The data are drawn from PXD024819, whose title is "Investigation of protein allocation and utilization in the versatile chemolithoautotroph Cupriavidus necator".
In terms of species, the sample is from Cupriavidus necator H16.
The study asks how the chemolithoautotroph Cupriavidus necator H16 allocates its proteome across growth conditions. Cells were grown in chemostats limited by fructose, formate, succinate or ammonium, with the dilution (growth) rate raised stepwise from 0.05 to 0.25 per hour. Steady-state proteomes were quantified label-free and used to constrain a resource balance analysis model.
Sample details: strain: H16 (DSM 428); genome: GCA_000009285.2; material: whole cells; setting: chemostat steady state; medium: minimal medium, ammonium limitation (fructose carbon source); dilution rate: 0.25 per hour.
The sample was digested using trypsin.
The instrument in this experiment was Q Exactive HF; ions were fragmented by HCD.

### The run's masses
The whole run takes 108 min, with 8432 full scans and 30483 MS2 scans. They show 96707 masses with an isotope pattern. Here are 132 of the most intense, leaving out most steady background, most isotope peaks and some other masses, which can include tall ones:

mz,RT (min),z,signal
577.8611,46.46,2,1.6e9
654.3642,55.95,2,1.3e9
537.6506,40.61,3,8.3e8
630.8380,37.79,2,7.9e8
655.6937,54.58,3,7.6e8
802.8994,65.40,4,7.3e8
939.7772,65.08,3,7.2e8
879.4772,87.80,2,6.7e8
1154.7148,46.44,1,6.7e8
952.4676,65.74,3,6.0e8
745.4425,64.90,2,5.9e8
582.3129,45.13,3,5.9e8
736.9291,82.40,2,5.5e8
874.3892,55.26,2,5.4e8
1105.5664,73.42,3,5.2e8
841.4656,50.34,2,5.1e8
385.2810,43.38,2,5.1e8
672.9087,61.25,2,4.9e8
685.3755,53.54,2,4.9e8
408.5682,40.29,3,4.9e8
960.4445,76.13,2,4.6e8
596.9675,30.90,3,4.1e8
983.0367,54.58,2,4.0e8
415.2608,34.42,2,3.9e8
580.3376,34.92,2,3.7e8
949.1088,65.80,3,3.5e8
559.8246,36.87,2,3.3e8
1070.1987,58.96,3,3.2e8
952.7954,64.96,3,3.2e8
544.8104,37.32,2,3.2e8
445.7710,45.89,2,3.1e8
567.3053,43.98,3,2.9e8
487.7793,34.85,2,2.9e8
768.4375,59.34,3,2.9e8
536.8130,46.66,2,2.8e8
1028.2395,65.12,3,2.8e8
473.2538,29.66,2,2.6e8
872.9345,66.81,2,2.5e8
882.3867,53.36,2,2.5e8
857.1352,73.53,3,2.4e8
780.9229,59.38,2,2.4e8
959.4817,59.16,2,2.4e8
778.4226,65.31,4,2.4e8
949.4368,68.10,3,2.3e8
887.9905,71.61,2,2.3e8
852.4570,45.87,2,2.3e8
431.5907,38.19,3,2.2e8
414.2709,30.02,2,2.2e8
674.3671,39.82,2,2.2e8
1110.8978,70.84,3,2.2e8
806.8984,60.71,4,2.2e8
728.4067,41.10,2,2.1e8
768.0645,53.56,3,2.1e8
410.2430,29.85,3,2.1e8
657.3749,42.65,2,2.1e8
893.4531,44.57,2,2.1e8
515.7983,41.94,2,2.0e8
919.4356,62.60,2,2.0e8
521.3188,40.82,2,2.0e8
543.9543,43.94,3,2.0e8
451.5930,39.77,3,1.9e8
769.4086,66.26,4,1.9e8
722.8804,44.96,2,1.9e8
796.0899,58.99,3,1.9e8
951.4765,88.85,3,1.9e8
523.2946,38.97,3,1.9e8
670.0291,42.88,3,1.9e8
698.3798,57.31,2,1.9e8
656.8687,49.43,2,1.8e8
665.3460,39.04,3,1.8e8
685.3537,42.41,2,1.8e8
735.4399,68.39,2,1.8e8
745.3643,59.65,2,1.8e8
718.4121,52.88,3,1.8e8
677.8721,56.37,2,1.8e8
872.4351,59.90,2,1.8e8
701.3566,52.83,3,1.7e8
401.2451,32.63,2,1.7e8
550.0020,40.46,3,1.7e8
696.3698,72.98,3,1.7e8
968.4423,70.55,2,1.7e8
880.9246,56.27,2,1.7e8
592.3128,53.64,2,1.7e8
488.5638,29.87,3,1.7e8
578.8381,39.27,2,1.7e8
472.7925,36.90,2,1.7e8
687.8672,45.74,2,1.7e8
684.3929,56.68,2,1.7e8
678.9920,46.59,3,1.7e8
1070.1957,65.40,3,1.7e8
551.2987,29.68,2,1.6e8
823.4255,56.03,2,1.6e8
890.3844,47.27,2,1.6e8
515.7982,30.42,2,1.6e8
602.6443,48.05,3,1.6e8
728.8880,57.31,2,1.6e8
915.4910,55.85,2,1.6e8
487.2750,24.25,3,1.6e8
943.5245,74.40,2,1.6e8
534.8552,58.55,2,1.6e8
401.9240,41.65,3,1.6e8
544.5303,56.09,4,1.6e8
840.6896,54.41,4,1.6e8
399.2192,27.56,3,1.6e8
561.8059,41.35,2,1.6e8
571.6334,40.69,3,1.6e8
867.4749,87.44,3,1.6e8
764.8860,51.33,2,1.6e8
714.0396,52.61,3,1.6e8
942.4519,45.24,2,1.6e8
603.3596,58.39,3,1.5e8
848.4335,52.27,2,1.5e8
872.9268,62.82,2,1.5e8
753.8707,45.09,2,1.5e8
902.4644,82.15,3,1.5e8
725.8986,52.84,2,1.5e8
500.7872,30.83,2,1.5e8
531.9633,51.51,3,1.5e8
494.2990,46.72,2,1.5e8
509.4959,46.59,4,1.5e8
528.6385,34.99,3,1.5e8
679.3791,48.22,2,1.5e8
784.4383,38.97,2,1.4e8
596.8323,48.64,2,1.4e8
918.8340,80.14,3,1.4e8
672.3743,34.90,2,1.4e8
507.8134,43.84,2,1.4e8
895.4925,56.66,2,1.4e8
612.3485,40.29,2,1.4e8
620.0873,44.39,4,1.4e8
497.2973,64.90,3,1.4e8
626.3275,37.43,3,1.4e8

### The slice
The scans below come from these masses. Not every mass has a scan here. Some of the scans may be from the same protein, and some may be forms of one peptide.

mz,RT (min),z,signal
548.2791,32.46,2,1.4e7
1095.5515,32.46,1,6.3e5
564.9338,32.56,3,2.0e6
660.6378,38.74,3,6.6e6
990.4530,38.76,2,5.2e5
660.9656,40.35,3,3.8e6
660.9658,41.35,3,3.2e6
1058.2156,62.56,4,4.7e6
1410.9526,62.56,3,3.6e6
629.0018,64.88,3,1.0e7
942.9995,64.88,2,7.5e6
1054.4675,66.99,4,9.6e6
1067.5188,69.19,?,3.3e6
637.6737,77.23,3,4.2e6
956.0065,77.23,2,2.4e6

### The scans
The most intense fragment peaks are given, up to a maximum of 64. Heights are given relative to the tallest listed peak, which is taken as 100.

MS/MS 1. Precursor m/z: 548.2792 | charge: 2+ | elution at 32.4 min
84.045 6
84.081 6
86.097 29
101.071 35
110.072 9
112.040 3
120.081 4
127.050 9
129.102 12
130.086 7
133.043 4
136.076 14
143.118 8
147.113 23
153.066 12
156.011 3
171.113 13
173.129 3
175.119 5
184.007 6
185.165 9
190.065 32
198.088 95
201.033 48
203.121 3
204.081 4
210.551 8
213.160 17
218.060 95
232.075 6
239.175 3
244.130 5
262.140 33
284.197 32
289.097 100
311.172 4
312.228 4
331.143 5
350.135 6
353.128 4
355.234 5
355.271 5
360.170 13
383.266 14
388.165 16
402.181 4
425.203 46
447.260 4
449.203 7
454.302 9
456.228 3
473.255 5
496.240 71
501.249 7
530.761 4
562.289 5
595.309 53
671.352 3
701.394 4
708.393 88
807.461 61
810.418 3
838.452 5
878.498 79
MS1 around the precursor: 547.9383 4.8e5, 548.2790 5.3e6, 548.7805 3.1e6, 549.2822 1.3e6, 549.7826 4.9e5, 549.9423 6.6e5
Marked peaks: 147.113 -> y1, 262.140 -> y2, 425.203 -> y3, 496.240 -> y4, 595.309 -> y5, 708.393 -> y6, 807.461 -> y7, 878.498 -> y8, 218.060 -> b2, 289.097 -> b3, 388.165 -> b4, 501.249 -> b5, 671.352 -> b7, 129.102 -> y1-H2O, 130.086 -> y1-NH3, 244.130 -> y2-H2O, 190.065 -> a2, 360.170 -> a4, 473.255 -> a5, 143.118 -> int(AV-CO), 171.113 -> int(AV), 185.165 -> int(VL-CO), 204.081 -> int(C(cam)A-CO), 213.160 -> int(VL), 232.075 -> int(C(cam)A), 284.197 -> int(AVL), 312.228 -> int(VLV), 331.143 -> int(C(cam)AV), 350.135 -> int(AYD), 383.266 -> int(AVLV), 447.260 -> int(LVAY), 449.203 -> int(VAYD), 84.081 -> K-NH3 immonium, 86.097 -> L/I immonium, 133.043 -> C(cam) immonium, 136.076 -> Y immonium
Suggested sequence: GC(cam)AVLVAYDK
Match confidence: 0.99
Runners-up: nothing close

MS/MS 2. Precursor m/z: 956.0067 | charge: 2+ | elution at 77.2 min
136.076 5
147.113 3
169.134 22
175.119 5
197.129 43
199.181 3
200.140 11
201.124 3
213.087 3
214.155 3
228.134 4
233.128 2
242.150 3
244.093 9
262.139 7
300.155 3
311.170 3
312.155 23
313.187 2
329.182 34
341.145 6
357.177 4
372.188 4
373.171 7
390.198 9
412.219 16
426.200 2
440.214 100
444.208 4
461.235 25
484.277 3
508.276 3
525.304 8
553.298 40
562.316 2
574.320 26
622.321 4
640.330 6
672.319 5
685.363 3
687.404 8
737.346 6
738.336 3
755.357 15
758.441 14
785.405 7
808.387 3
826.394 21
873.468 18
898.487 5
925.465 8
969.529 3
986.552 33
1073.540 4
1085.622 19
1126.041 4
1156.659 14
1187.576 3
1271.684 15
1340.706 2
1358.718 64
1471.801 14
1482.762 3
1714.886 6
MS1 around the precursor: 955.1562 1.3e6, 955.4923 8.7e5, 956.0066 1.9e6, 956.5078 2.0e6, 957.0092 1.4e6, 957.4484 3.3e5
Marked peaks: 147.113 -> y1, 262.139 -> y2, 390.198 -> y3, 461.235 -> y4, 574.320 -> y5, 687.404 -> y6, 758.441 -> y7, 873.468 -> y8, 986.552 -> y9, 1085.622 -> y10, 1156.659 -> y11, 1271.684 -> y12, 1358.718 -> y13, 1471.801 -> y14, 1714.886 -> y16, 197.129 -> b2, 312.155 -> b3, 440.214 -> b4, 553.298 -> b5, 640.330 -> b6, 755.357 -> b7, 826.394 -> b8, 925.465 -> b9, 372.188 -> y3-H2O, 373.171 -> y3-NH3, 444.208 -> y4-NH3, 969.529 -> y9-NH3, 1340.706 -> y13-H2O, 622.321 -> b6-H2O, 737.346 -> b7-H2O, 738.336 -> b7-NH3, 808.387 -> b8-H2O, 169.134 -> a2, 412.219 -> a4, 525.304 -> a5, 201.124 -> int(IS), 214.155 -> int(QI-CO), 242.150 -> int(QI), 244.093 -> int(DQ), 300.155 -> int(LDA), 311.170 -> int(QIS-H2O), 313.187 -> int(LAQ), 329.182 -> int(QIS), 357.177 -> int(DQI)
Suggested sequence: (+26)-VADQISDAVLDAILAQDK
Match confidence: 0.90
Runners-up: nothing close

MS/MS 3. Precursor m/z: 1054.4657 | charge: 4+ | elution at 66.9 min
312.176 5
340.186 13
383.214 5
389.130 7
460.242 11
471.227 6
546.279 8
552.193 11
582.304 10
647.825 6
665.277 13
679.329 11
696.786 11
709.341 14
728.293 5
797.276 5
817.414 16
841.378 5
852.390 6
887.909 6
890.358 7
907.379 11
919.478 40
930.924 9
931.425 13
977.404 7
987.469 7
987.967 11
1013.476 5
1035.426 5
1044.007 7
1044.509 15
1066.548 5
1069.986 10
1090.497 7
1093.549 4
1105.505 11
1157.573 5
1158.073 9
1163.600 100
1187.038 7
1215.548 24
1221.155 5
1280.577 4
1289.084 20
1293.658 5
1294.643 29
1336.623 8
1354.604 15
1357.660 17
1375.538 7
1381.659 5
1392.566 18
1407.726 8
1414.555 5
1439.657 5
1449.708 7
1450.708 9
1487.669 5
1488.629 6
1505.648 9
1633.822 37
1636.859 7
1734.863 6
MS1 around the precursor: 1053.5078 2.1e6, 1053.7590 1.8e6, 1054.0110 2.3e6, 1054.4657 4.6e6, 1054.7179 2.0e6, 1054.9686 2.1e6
Marked peaks: 312.176 -> y2, 383.214 -> y3, 546.279 -> y4, 709.341 -> y5, 919.478 -> y7, 460.242 -> y7^2, 1066.548 -> y8, 1163.600 -> y9, 582.304 -> y9^2, 1294.643 -> y10, 647.825 -> y10^2, 1407.726 -> y11, 1633.822 -> y13, 817.414 -> y13^2, 1734.863 -> y14, 1069.986 -> y17^2, 1105.505 -> y18^2, 1187.038 -> y19^2, 1215.548 -> y20^2, 1289.084 -> y21^2, 1354.604 -> y22^2, 1439.657 -> y24^2, 389.130 -> b4, 552.193 -> b5, 665.277 -> b6, 907.379 -> b8, 1392.566 -> b14, 1505.648 -> b15, 1280.577 -> y21-NH3^2, 890.358 -> b8-NH3, 1375.538 -> b14-NH3, 1488.629 -> b15-NH3, 340.186 -> int(PEL), 471.227 -> int(PELM)
Suggested sequence: ASDDYLNQGAGDQGLMFGYAC(cam)DETPELMPFPIYYAHR selected as M+2
Match confidence: 0.99
Runners-up: nothing close

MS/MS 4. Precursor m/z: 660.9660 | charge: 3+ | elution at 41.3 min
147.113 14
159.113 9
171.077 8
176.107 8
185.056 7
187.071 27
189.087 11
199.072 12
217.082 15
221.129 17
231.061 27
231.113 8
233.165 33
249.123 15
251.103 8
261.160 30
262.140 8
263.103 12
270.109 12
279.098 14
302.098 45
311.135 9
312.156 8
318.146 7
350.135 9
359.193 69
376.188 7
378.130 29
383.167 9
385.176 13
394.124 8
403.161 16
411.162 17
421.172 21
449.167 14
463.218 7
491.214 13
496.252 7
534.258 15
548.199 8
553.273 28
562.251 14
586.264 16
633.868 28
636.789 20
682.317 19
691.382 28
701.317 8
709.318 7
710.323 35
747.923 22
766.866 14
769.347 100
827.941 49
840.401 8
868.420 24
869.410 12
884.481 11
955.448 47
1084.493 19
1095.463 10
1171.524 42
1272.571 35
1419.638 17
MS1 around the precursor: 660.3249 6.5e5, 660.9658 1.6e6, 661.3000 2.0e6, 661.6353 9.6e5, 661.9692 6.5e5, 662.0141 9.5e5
Marked peaks: 147.113 -> y1, 262.140 -> y2, 359.193 -> y3, 496.252 -> y4, 553.273 -> y5, 682.317 -> y6, 769.347 -> y7, 385.176 -> y7^2, 868.420 -> y8, 955.448 -> y9, 1084.493 -> y10, 1171.524 -> y11, 586.264 -> y11^2, 1272.571 -> y12, 636.789 -> y12^2, 1419.638 -> y13, 710.323 -> y13^2, 766.866 -> y14^2, 840.401 -> y15^2, 187.071 -> b2, 302.098 -> b3, 449.167 -> b4, 562.251 -> b5, 709.318 -> b6, 701.317 -> y13-H2O^2, 1095.463 -> b10-H2O, 421.172 -> a4, 534.258 -> a5, 171.077 -> int(TS-H2O), 189.087 -> int(TS), 199.072 -> int(SE-H2O), 217.082 -> int(SE), 221.129 -> int(FT-CO), 231.061 -> int(N(deam)D), 231.113 -> int(FT-H2O), 233.165 -> int(FL-CO), 249.123 -> int(FT), 261.160 -> int(FL), 263.103 -> int(DF), 376.188 -> int(DFL), 378.130 -> int(N(deam)DF), 411.162 -> int(SEGH), 491.214 -> int(N(deam)DFL)
Suggested sequence: AN(deam)DFLFTSESVSEGHPDK
Match confidence: 0.98
Runners-up: nothing close

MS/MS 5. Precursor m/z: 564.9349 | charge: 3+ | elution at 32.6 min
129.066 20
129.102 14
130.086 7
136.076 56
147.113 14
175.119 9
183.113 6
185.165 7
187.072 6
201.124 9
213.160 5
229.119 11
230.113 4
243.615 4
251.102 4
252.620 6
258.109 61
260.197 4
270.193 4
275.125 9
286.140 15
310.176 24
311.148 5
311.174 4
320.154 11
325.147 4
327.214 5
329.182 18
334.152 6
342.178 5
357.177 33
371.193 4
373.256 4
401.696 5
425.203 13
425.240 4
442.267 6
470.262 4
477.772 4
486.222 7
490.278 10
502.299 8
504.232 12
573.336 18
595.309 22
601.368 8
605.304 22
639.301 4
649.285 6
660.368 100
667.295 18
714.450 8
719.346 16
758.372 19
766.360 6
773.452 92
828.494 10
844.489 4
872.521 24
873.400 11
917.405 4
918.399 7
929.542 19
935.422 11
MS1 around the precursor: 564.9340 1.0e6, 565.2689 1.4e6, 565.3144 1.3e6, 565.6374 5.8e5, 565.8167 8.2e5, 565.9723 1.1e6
Marked peaks: 147.113 -> y1, 310.176 -> y2, 425.203 -> y3, 595.309 -> y5, 758.372 -> y6, 873.400 -> y7, 270.193 -> b2, 327.214 -> b3, 490.278 -> b4, 605.304 -> b5, 719.346 -> b6, 935.422 -> b8, 129.102 -> y1-H2O, 130.086 -> y1-NH3, 401.696 -> b7-H2O^2, 917.405 -> b8-H2O, 918.399 -> b8-NH3, 286.140 -> int(GID), 136.076 -> Y immonium
Suggested sequence: RIGYDNTDYGIDYK
Match confidence: 0.99
Runners-up: nothing close
Probable co-eluting peptide: AGEVISAEVVR (2+), giving 129.066 -> b2, 175.119 -> y1, 258.109 -> b3, 357.177 -> b4, 373.256 -> y3, 470.262 -> b5, 502.299 -> y4, 573.336 -> y5, 660.368 -> y6, 773.452 -> y7, 872.521 -> y8

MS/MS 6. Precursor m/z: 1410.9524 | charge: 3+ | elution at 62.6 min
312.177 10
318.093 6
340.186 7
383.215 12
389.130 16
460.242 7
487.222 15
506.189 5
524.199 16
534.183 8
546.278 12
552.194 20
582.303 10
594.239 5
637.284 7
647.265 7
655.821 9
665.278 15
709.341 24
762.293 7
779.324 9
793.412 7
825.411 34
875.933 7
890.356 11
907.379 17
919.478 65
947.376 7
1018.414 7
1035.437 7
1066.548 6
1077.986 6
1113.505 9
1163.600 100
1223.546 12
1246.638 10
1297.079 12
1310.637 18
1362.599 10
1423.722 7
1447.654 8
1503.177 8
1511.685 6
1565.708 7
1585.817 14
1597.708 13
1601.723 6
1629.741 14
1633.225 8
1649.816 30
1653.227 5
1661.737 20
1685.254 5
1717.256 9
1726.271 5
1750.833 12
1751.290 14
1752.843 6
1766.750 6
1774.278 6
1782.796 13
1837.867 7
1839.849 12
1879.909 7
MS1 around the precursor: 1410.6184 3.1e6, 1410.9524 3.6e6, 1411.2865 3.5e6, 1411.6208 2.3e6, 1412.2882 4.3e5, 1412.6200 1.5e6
Marked peaks: 312.177 -> y2, 383.215 -> y3, 546.278 -> y4, 709.341 -> y5, 919.478 -> y7, 460.242 -> y7^2, 1066.548 -> y8, 1163.600 -> y9, 582.303 -> y9^2, 1310.637 -> y10, 655.821 -> y10^2, 1423.722 -> y11, 1649.816 -> y13, 825.411 -> y13^2, 875.933 -> y14^2, 1879.909 -> y15, 1077.986 -> y17^2, 1113.505 -> y18^2, 1223.546 -> y20^2, 1297.079 -> y21^2, 1362.599 -> y22^2, 1447.654 -> y24^2, 1511.685 -> y25^2, 1597.708 -> y27^2, 1633.225 -> y28^2, 1661.737 -> y29^2, 1782.796 -> y31^2, 389.130 -> b4, 552.194 -> b5, 665.278 -> b6, 779.324 -> b7, 907.379 -> b8, 1035.437 -> b10, 1246.638 -> y10-CH4SO, 1585.817 -> y13-CH4SO, 793.412 -> y13-CH4SO^2, 1503.177 -> y25-NH3^2, 1565.708 -> y27-CH4SO^2, 1629.741 -> y29-CH4SO^2, 1653.227 -> y29-NH3^2, 1717.256 -> y30-NH3^2, 1774.278 -> y31-NH3^2, 534.183 -> b5-H2O, 647.265 -> b6-H2O, 762.293 -> b7-NH3, 890.356 -> b8-NH3, 947.376 -> b9-NH3, 1018.414 -> b10-NH3, 524.199 -> a5, 637.284 -> a6, 318.093 -> int(SDD), 340.186 -> int(PEL), 487.222 -> int(PELM(ox))
Suggested sequence: ASDDYLNQGAGDQGLMFGYAC(cam)DETPELM(ox)PFPIYYAHR selected as M+2
Match confidence: 0.99
Runners-up: nothing close

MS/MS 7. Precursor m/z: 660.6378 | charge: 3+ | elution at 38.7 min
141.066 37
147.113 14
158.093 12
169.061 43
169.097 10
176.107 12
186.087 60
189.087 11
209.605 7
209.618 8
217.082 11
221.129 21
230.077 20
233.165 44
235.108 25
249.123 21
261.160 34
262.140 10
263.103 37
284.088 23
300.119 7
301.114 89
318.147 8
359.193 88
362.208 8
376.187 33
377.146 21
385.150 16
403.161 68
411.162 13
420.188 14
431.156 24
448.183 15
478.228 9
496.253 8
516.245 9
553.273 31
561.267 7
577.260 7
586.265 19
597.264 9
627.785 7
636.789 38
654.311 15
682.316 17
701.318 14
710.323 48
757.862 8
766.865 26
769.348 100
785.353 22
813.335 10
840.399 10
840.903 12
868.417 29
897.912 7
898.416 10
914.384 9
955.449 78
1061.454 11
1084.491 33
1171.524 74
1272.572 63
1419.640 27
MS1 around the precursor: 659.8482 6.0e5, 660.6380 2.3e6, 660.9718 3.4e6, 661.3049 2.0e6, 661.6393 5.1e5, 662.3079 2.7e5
Relative to scan 4, the neutral mass is about 0.98 Da lighter. Recurring here: scan 4's y11, y11^2, y12, y12^2, y13, y13^2, y14^2 and y15^2. Moved by the same mass: scan 4's b2 to 186.087, b3 to 301.114, b4 to 448.183, b5 to 561.267.
Marked peaks: 147.113 -> y1, 262.140 -> y2, 359.193 -> y3, 496.253 -> y4, 553.273 -> y5, 682.316 -> y6, 769.348 -> y7, 868.417 -> y8, 955.449 -> y9, 478.228 -> y9^2, 1084.491 -> y10, 1171.524 -> y11, 586.265 -> y11^2, 1272.572 -> y12, 636.789 -> y12^2, 1419.640 -> y13, 710.323 -> y13^2, 766.865 -> y14^2, 840.399 -> y15^2, 897.912 -> y16^2, 186.087 -> b2, 301.114 -> b3, 448.183 -> b4, 561.267 -> b5, 577.260 -> y11-H2O^2, 627.785 -> y12-H2O^2, 701.318 -> y13-H2O^2, 757.862 -> y14-H2O^2, 169.061 -> b2-NH3, 284.088 -> b3-NH3, 431.156 -> b4-NH3, 158.093 -> a2, 420.188 -> a4, 189.087 -> int(TS), 217.082 -> int(SE), 221.129 -> int(FT-CO), 230.077 -> int(ND), 233.165 -> int(FL-CO), 235.108 -> int(DF-CO), 249.123 -> int(FT), 261.160 -> int(FL), 263.103 -> int(DF), 362.208 -> int(LFT), 376.187 -> int(DFL), 377.146 -> int(NDF), 411.162 -> int(SEGH), 840.903 -> y15^2 isotope, 898.416 -> y16^2 isotope
Suggested sequence: ANDFLFTSESVSEGHPDK
Match confidence: 0.99
Runners-up: nothing close

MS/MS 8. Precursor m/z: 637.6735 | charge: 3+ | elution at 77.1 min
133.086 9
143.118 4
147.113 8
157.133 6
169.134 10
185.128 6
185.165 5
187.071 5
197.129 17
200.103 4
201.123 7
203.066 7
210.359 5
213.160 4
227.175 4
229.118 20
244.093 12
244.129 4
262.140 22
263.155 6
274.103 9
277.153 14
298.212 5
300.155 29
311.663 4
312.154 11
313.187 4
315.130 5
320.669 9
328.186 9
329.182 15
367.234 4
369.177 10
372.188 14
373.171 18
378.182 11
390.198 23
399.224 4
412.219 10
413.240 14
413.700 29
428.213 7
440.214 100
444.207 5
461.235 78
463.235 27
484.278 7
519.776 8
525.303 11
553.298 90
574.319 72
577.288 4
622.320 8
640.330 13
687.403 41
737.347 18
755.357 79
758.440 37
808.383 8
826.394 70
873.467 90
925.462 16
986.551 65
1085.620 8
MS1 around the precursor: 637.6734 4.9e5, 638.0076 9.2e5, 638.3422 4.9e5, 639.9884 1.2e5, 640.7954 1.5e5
Same neutral mass as scan 2, at another charge and at about the same time. Recurring here: scan 2's y3, y4, y5, y6, y7, y8, y9 and y10.
Marked peaks: 147.113 -> y1, 262.140 -> y2, 390.198 -> y3, 461.235 -> y4, 574.319 -> y5, 687.403 -> y6, 758.440 -> y7, 873.467 -> y8, 986.551 -> y9, 1085.620 -> y10, 197.129 -> b2, 312.154 -> b3, 440.214 -> b4, 553.298 -> b5, 640.330 -> b6, 755.357 -> b7, 826.394 -> b8, 925.462 -> b9, 244.129 -> y2-H2O, 372.188 -> y3-H2O, 373.171 -> y3-NH3, 444.207 -> y4-NH3, 622.320 -> b6-H2O, 737.347 -> b7-H2O, 808.383 -> b8-H2O, 169.134 -> a2, 412.219 -> a4, 525.303 -> a5, 157.133 -> int(AI-CO), 185.128 -> int(AI), 185.165 -> int(VL-CO), 187.071 -> int(AD), 200.103 -> int(AQ), 201.123 -> int(IS), 203.066 -> int(SD), 213.160 -> int(VL), 227.175 -> int(IL), 229.118 -> int(LD), 244.093 -> int(DQ), 274.103 -> int(SDA), 298.212 -> int(AIL), 300.155 -> int(LDA), 313.187 -> int(LAQ), 315.130 -> int(ADQ), 328.186 -> int(VLD), 329.182 -> int(QIS), 399.224 -> int(DAVL), 413.240 -> int(LDAI), 428.213 -> int(ADQI)
Suggested sequence: (+26)-VADQISDAVLDAILAQDK
Match confidence: 0.80
Runners-up: nothing close

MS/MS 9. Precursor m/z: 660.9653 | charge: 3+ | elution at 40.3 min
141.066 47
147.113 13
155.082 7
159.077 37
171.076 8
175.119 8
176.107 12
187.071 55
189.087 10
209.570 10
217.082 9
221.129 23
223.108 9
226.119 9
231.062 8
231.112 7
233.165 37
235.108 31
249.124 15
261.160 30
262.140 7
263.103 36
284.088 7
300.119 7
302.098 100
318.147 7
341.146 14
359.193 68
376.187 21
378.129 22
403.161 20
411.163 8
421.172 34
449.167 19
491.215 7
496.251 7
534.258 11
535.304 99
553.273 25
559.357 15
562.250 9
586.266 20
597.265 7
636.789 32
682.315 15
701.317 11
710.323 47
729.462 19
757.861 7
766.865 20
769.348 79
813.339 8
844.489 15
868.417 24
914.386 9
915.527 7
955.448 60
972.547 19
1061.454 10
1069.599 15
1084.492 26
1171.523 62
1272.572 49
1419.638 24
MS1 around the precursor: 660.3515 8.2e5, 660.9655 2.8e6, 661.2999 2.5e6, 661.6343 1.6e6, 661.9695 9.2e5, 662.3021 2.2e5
The same precursor as scan 4. The peaks in common include scan 4's y10, y11, y11^2, y12, y12^2, y13, y13^2 and y14^2.
Marked peaks: 147.113 -> y1, 262.140 -> y2, 359.193 -> y3, 496.251 -> y4, 553.273 -> y5, 682.315 -> y6, 769.348 -> y7, 868.417 -> y8, 955.448 -> y9, 1084.492 -> y10, 1171.523 -> y11, 586.266 -> y11^2, 1272.572 -> y12, 636.789 -> y12^2, 1419.638 -> y13, 710.323 -> y13^2, 766.865 -> y14^2, 187.071 -> b2, 302.098 -> b3, 449.167 -> b4, 562.250 -> b5, 701.317 -> y13-H2O^2, 757.861 -> y14-H2O^2, 284.088 -> b3-H2O, 159.077 -> a2, 421.172 -> a4, 534.258 -> a5, 171.076 -> int(TS-H2O), 189.087 -> int(TS), 217.082 -> int(SE), 221.129 -> int(FT-CO), 231.062 -> int(N(deam)D), 231.112 -> int(FT-H2O), 233.165 -> int(FL-CO), 235.108 -> int(DF-CO), 249.124 -> int(FT), 261.160 -> int(FL), 263.103 -> int(DF), 376.187 -> int(DFL), 378.129 -> int(N(deam)DF), 411.163 -> int(SEGH), 491.215 -> int(N(deam)DFL)
Suggested sequence: AN(deam)DFLFTSESVSEGHPDK
Match confidence: 0.98
Runners-up: nothing close

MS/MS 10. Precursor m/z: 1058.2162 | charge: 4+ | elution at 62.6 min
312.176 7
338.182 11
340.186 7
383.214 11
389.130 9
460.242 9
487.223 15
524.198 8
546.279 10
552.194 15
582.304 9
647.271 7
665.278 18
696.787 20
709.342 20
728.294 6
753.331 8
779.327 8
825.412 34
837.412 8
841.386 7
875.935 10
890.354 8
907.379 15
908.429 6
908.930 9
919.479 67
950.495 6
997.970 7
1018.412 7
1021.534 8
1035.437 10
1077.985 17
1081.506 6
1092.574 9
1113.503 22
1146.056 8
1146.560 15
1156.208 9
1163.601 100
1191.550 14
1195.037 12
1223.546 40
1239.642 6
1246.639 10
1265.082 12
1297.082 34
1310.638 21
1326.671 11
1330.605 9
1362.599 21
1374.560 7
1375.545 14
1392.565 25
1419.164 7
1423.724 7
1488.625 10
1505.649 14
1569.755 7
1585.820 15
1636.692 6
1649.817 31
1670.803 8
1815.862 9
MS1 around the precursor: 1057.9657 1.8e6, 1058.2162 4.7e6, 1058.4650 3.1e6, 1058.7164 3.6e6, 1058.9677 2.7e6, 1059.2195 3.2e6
Marked peaks: 312.176 -> y2, 383.214 -> y3, 546.279 -> y4, 709.342 -> y5, 919.479 -> y7, 460.242 -> y7^2, 1163.601 -> y9, 582.304 -> y9^2, 1310.638 -> y10, 1423.724 -> y11, 1649.817 -> y13, 825.412 -> y13^2, 875.935 -> y14^2, 997.970 -> y16^2, 1077.985 -> y17^2, 1113.503 -> y18^2, 1195.037 -> y19^2, 1223.546 -> y20^2, 1297.082 -> y21^2, 1362.599 -> y22^2, 389.130 -> b4, 552.194 -> b5, 665.278 -> b6, 779.327 -> b7, 907.379 -> b8, 1035.437 -> b10, 1392.565 -> b14, 1505.649 -> b15, 1636.692 -> b16, 1246.639 -> y10-CH4SO, 1585.820 -> y13-CH4SO, 1081.506 -> y18-CH4SO^2, 1191.550 -> y20-CH4SO^2, 1265.082 -> y21-CH4SO^2, 1330.605 -> y22-CH4SO^2, 647.271 -> b6-H2O, 890.354 -> b8-NH3, 1018.412 -> b10-NH3, 1374.560 -> b14-H2O, 1375.545 -> b14-NH3, 1488.625 -> b15-NH3, 524.198 -> a5, 340.186 -> int(PEL), 487.223 -> int(PELM(ox))
Suggested sequence: ASDDYLNQGAGDQGLMFGYAC(cam)DETPELM(ox)PFPIYYAHR selected as M+1
Match confidence: 0.99
Runners-up: nothing close

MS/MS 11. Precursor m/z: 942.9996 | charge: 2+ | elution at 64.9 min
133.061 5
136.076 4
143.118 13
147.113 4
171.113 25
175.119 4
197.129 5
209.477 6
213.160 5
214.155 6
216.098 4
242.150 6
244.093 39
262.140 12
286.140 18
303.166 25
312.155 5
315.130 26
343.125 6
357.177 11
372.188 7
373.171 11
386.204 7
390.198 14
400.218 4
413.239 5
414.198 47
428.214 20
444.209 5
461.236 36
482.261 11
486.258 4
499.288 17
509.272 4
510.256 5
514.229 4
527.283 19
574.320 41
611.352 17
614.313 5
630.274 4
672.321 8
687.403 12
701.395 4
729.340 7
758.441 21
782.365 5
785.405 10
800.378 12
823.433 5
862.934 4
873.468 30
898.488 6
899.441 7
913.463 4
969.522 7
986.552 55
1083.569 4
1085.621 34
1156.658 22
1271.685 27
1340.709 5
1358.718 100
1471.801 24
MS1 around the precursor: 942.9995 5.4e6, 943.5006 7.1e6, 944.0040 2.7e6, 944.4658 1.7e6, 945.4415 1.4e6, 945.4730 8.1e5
Relative to scan 2, this peptide measures about 26.01 Da lighter. Shared peaks include that scan's y7, y8, y9, y10, y11, y12, y13 and y14. Moved by the same mass: that scan's b2 to 171.113, b3 to 286.140, b4 to 414.198, b5 to 527.283, b6 to 614.313.
Marked peaks: 147.113 -> y1, 262.140 -> y2, 390.198 -> y3, 461.236 -> y4, 574.320 -> y5, 687.403 -> y6, 758.441 -> y7, 873.468 -> y8, 986.552 -> y9, 1085.621 -> y10, 1156.658 -> y11, 1271.685 -> y12, 1358.718 -> y13, 1471.801 -> y14, 171.113 -> b2, 286.140 -> b3, 414.198 -> b4, 527.283 -> b5, 614.313 -> b6, 729.340 -> b7, 800.378 -> b8, 899.441 -> b9, 372.188 -> y3-H2O, 373.171 -> y3-NH3, 444.209 -> y4-NH3, 969.522 -> y9-NH3, 1340.709 -> y13-H2O, 509.272 -> b5-H2O, 510.256 -> b5-NH3, 782.365 -> b8-H2O, 143.118 -> a2, 386.204 -> a4, 499.288 -> a5, 213.160 -> int(VL), 214.155 -> int(QI-CO), 216.098 -> int(DQ-CO), 242.150 -> int(QI), 244.093 -> int(DQ), 315.130 -> int(ADQ), 357.177 -> int(DQI), 413.239 -> int(LDAI), 428.214 -> int(ADQI)
Suggested sequence: VADQISDAVLDAILAQDK
Match confidence: 0.99
Runners-up: nothing close

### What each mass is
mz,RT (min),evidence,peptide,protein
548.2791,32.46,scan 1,GC(cam)AVLVAYDK,metK
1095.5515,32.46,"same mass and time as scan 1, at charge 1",GC(cam)AVLVAYDK,metK
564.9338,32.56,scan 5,RIGYDNTDYGIDYK,metK
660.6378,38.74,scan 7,ANDFLFTSESVSEGHPDK,metK
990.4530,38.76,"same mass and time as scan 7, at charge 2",ANDFLFTSESVSEGHPDK,metK
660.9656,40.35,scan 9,AN(deam)DFLFTSESVSEGHPDK,metK
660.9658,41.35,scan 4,AN(deam)DFLFTSESVSEGHPDK,metK
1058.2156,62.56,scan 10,ASDDYLNQGAGDQGLMFGYAC(cam)DETPELM(ox)PFPIYYAHR selected as M+1,metK
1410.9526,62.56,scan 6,ASDDYLNQGAGDQGLMFGYAC(cam)DETPELM(ox)PFPIYYAHR selected as M+2,metK
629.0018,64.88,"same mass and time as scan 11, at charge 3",VADQISDAVLDAILAQDK,metK
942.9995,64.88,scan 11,VADQISDAVLDAILAQDK,metK
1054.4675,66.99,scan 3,ASDDYLNQGAGDQGLMFGYAC(cam)DETPELMPFPIYYAHR selected as M+2,metK
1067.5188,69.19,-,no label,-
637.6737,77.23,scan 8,(+26)-VADQISDAVLDAILAQDK (uncertain),"metK, if the peptide is right"
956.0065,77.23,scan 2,(+26)-VADQISDAVLDAILAQDK,metK

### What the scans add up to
- Scans 1, 2, 3, 4, 5, 6, 7, 9, 10 and 11: 5 peptides of S-adenosylmethionine synthase (metK, Q0KF39). These scans cover residues 2-37, 76-99 and 111-147 of its 387 residues. Scan 8 may belong here too.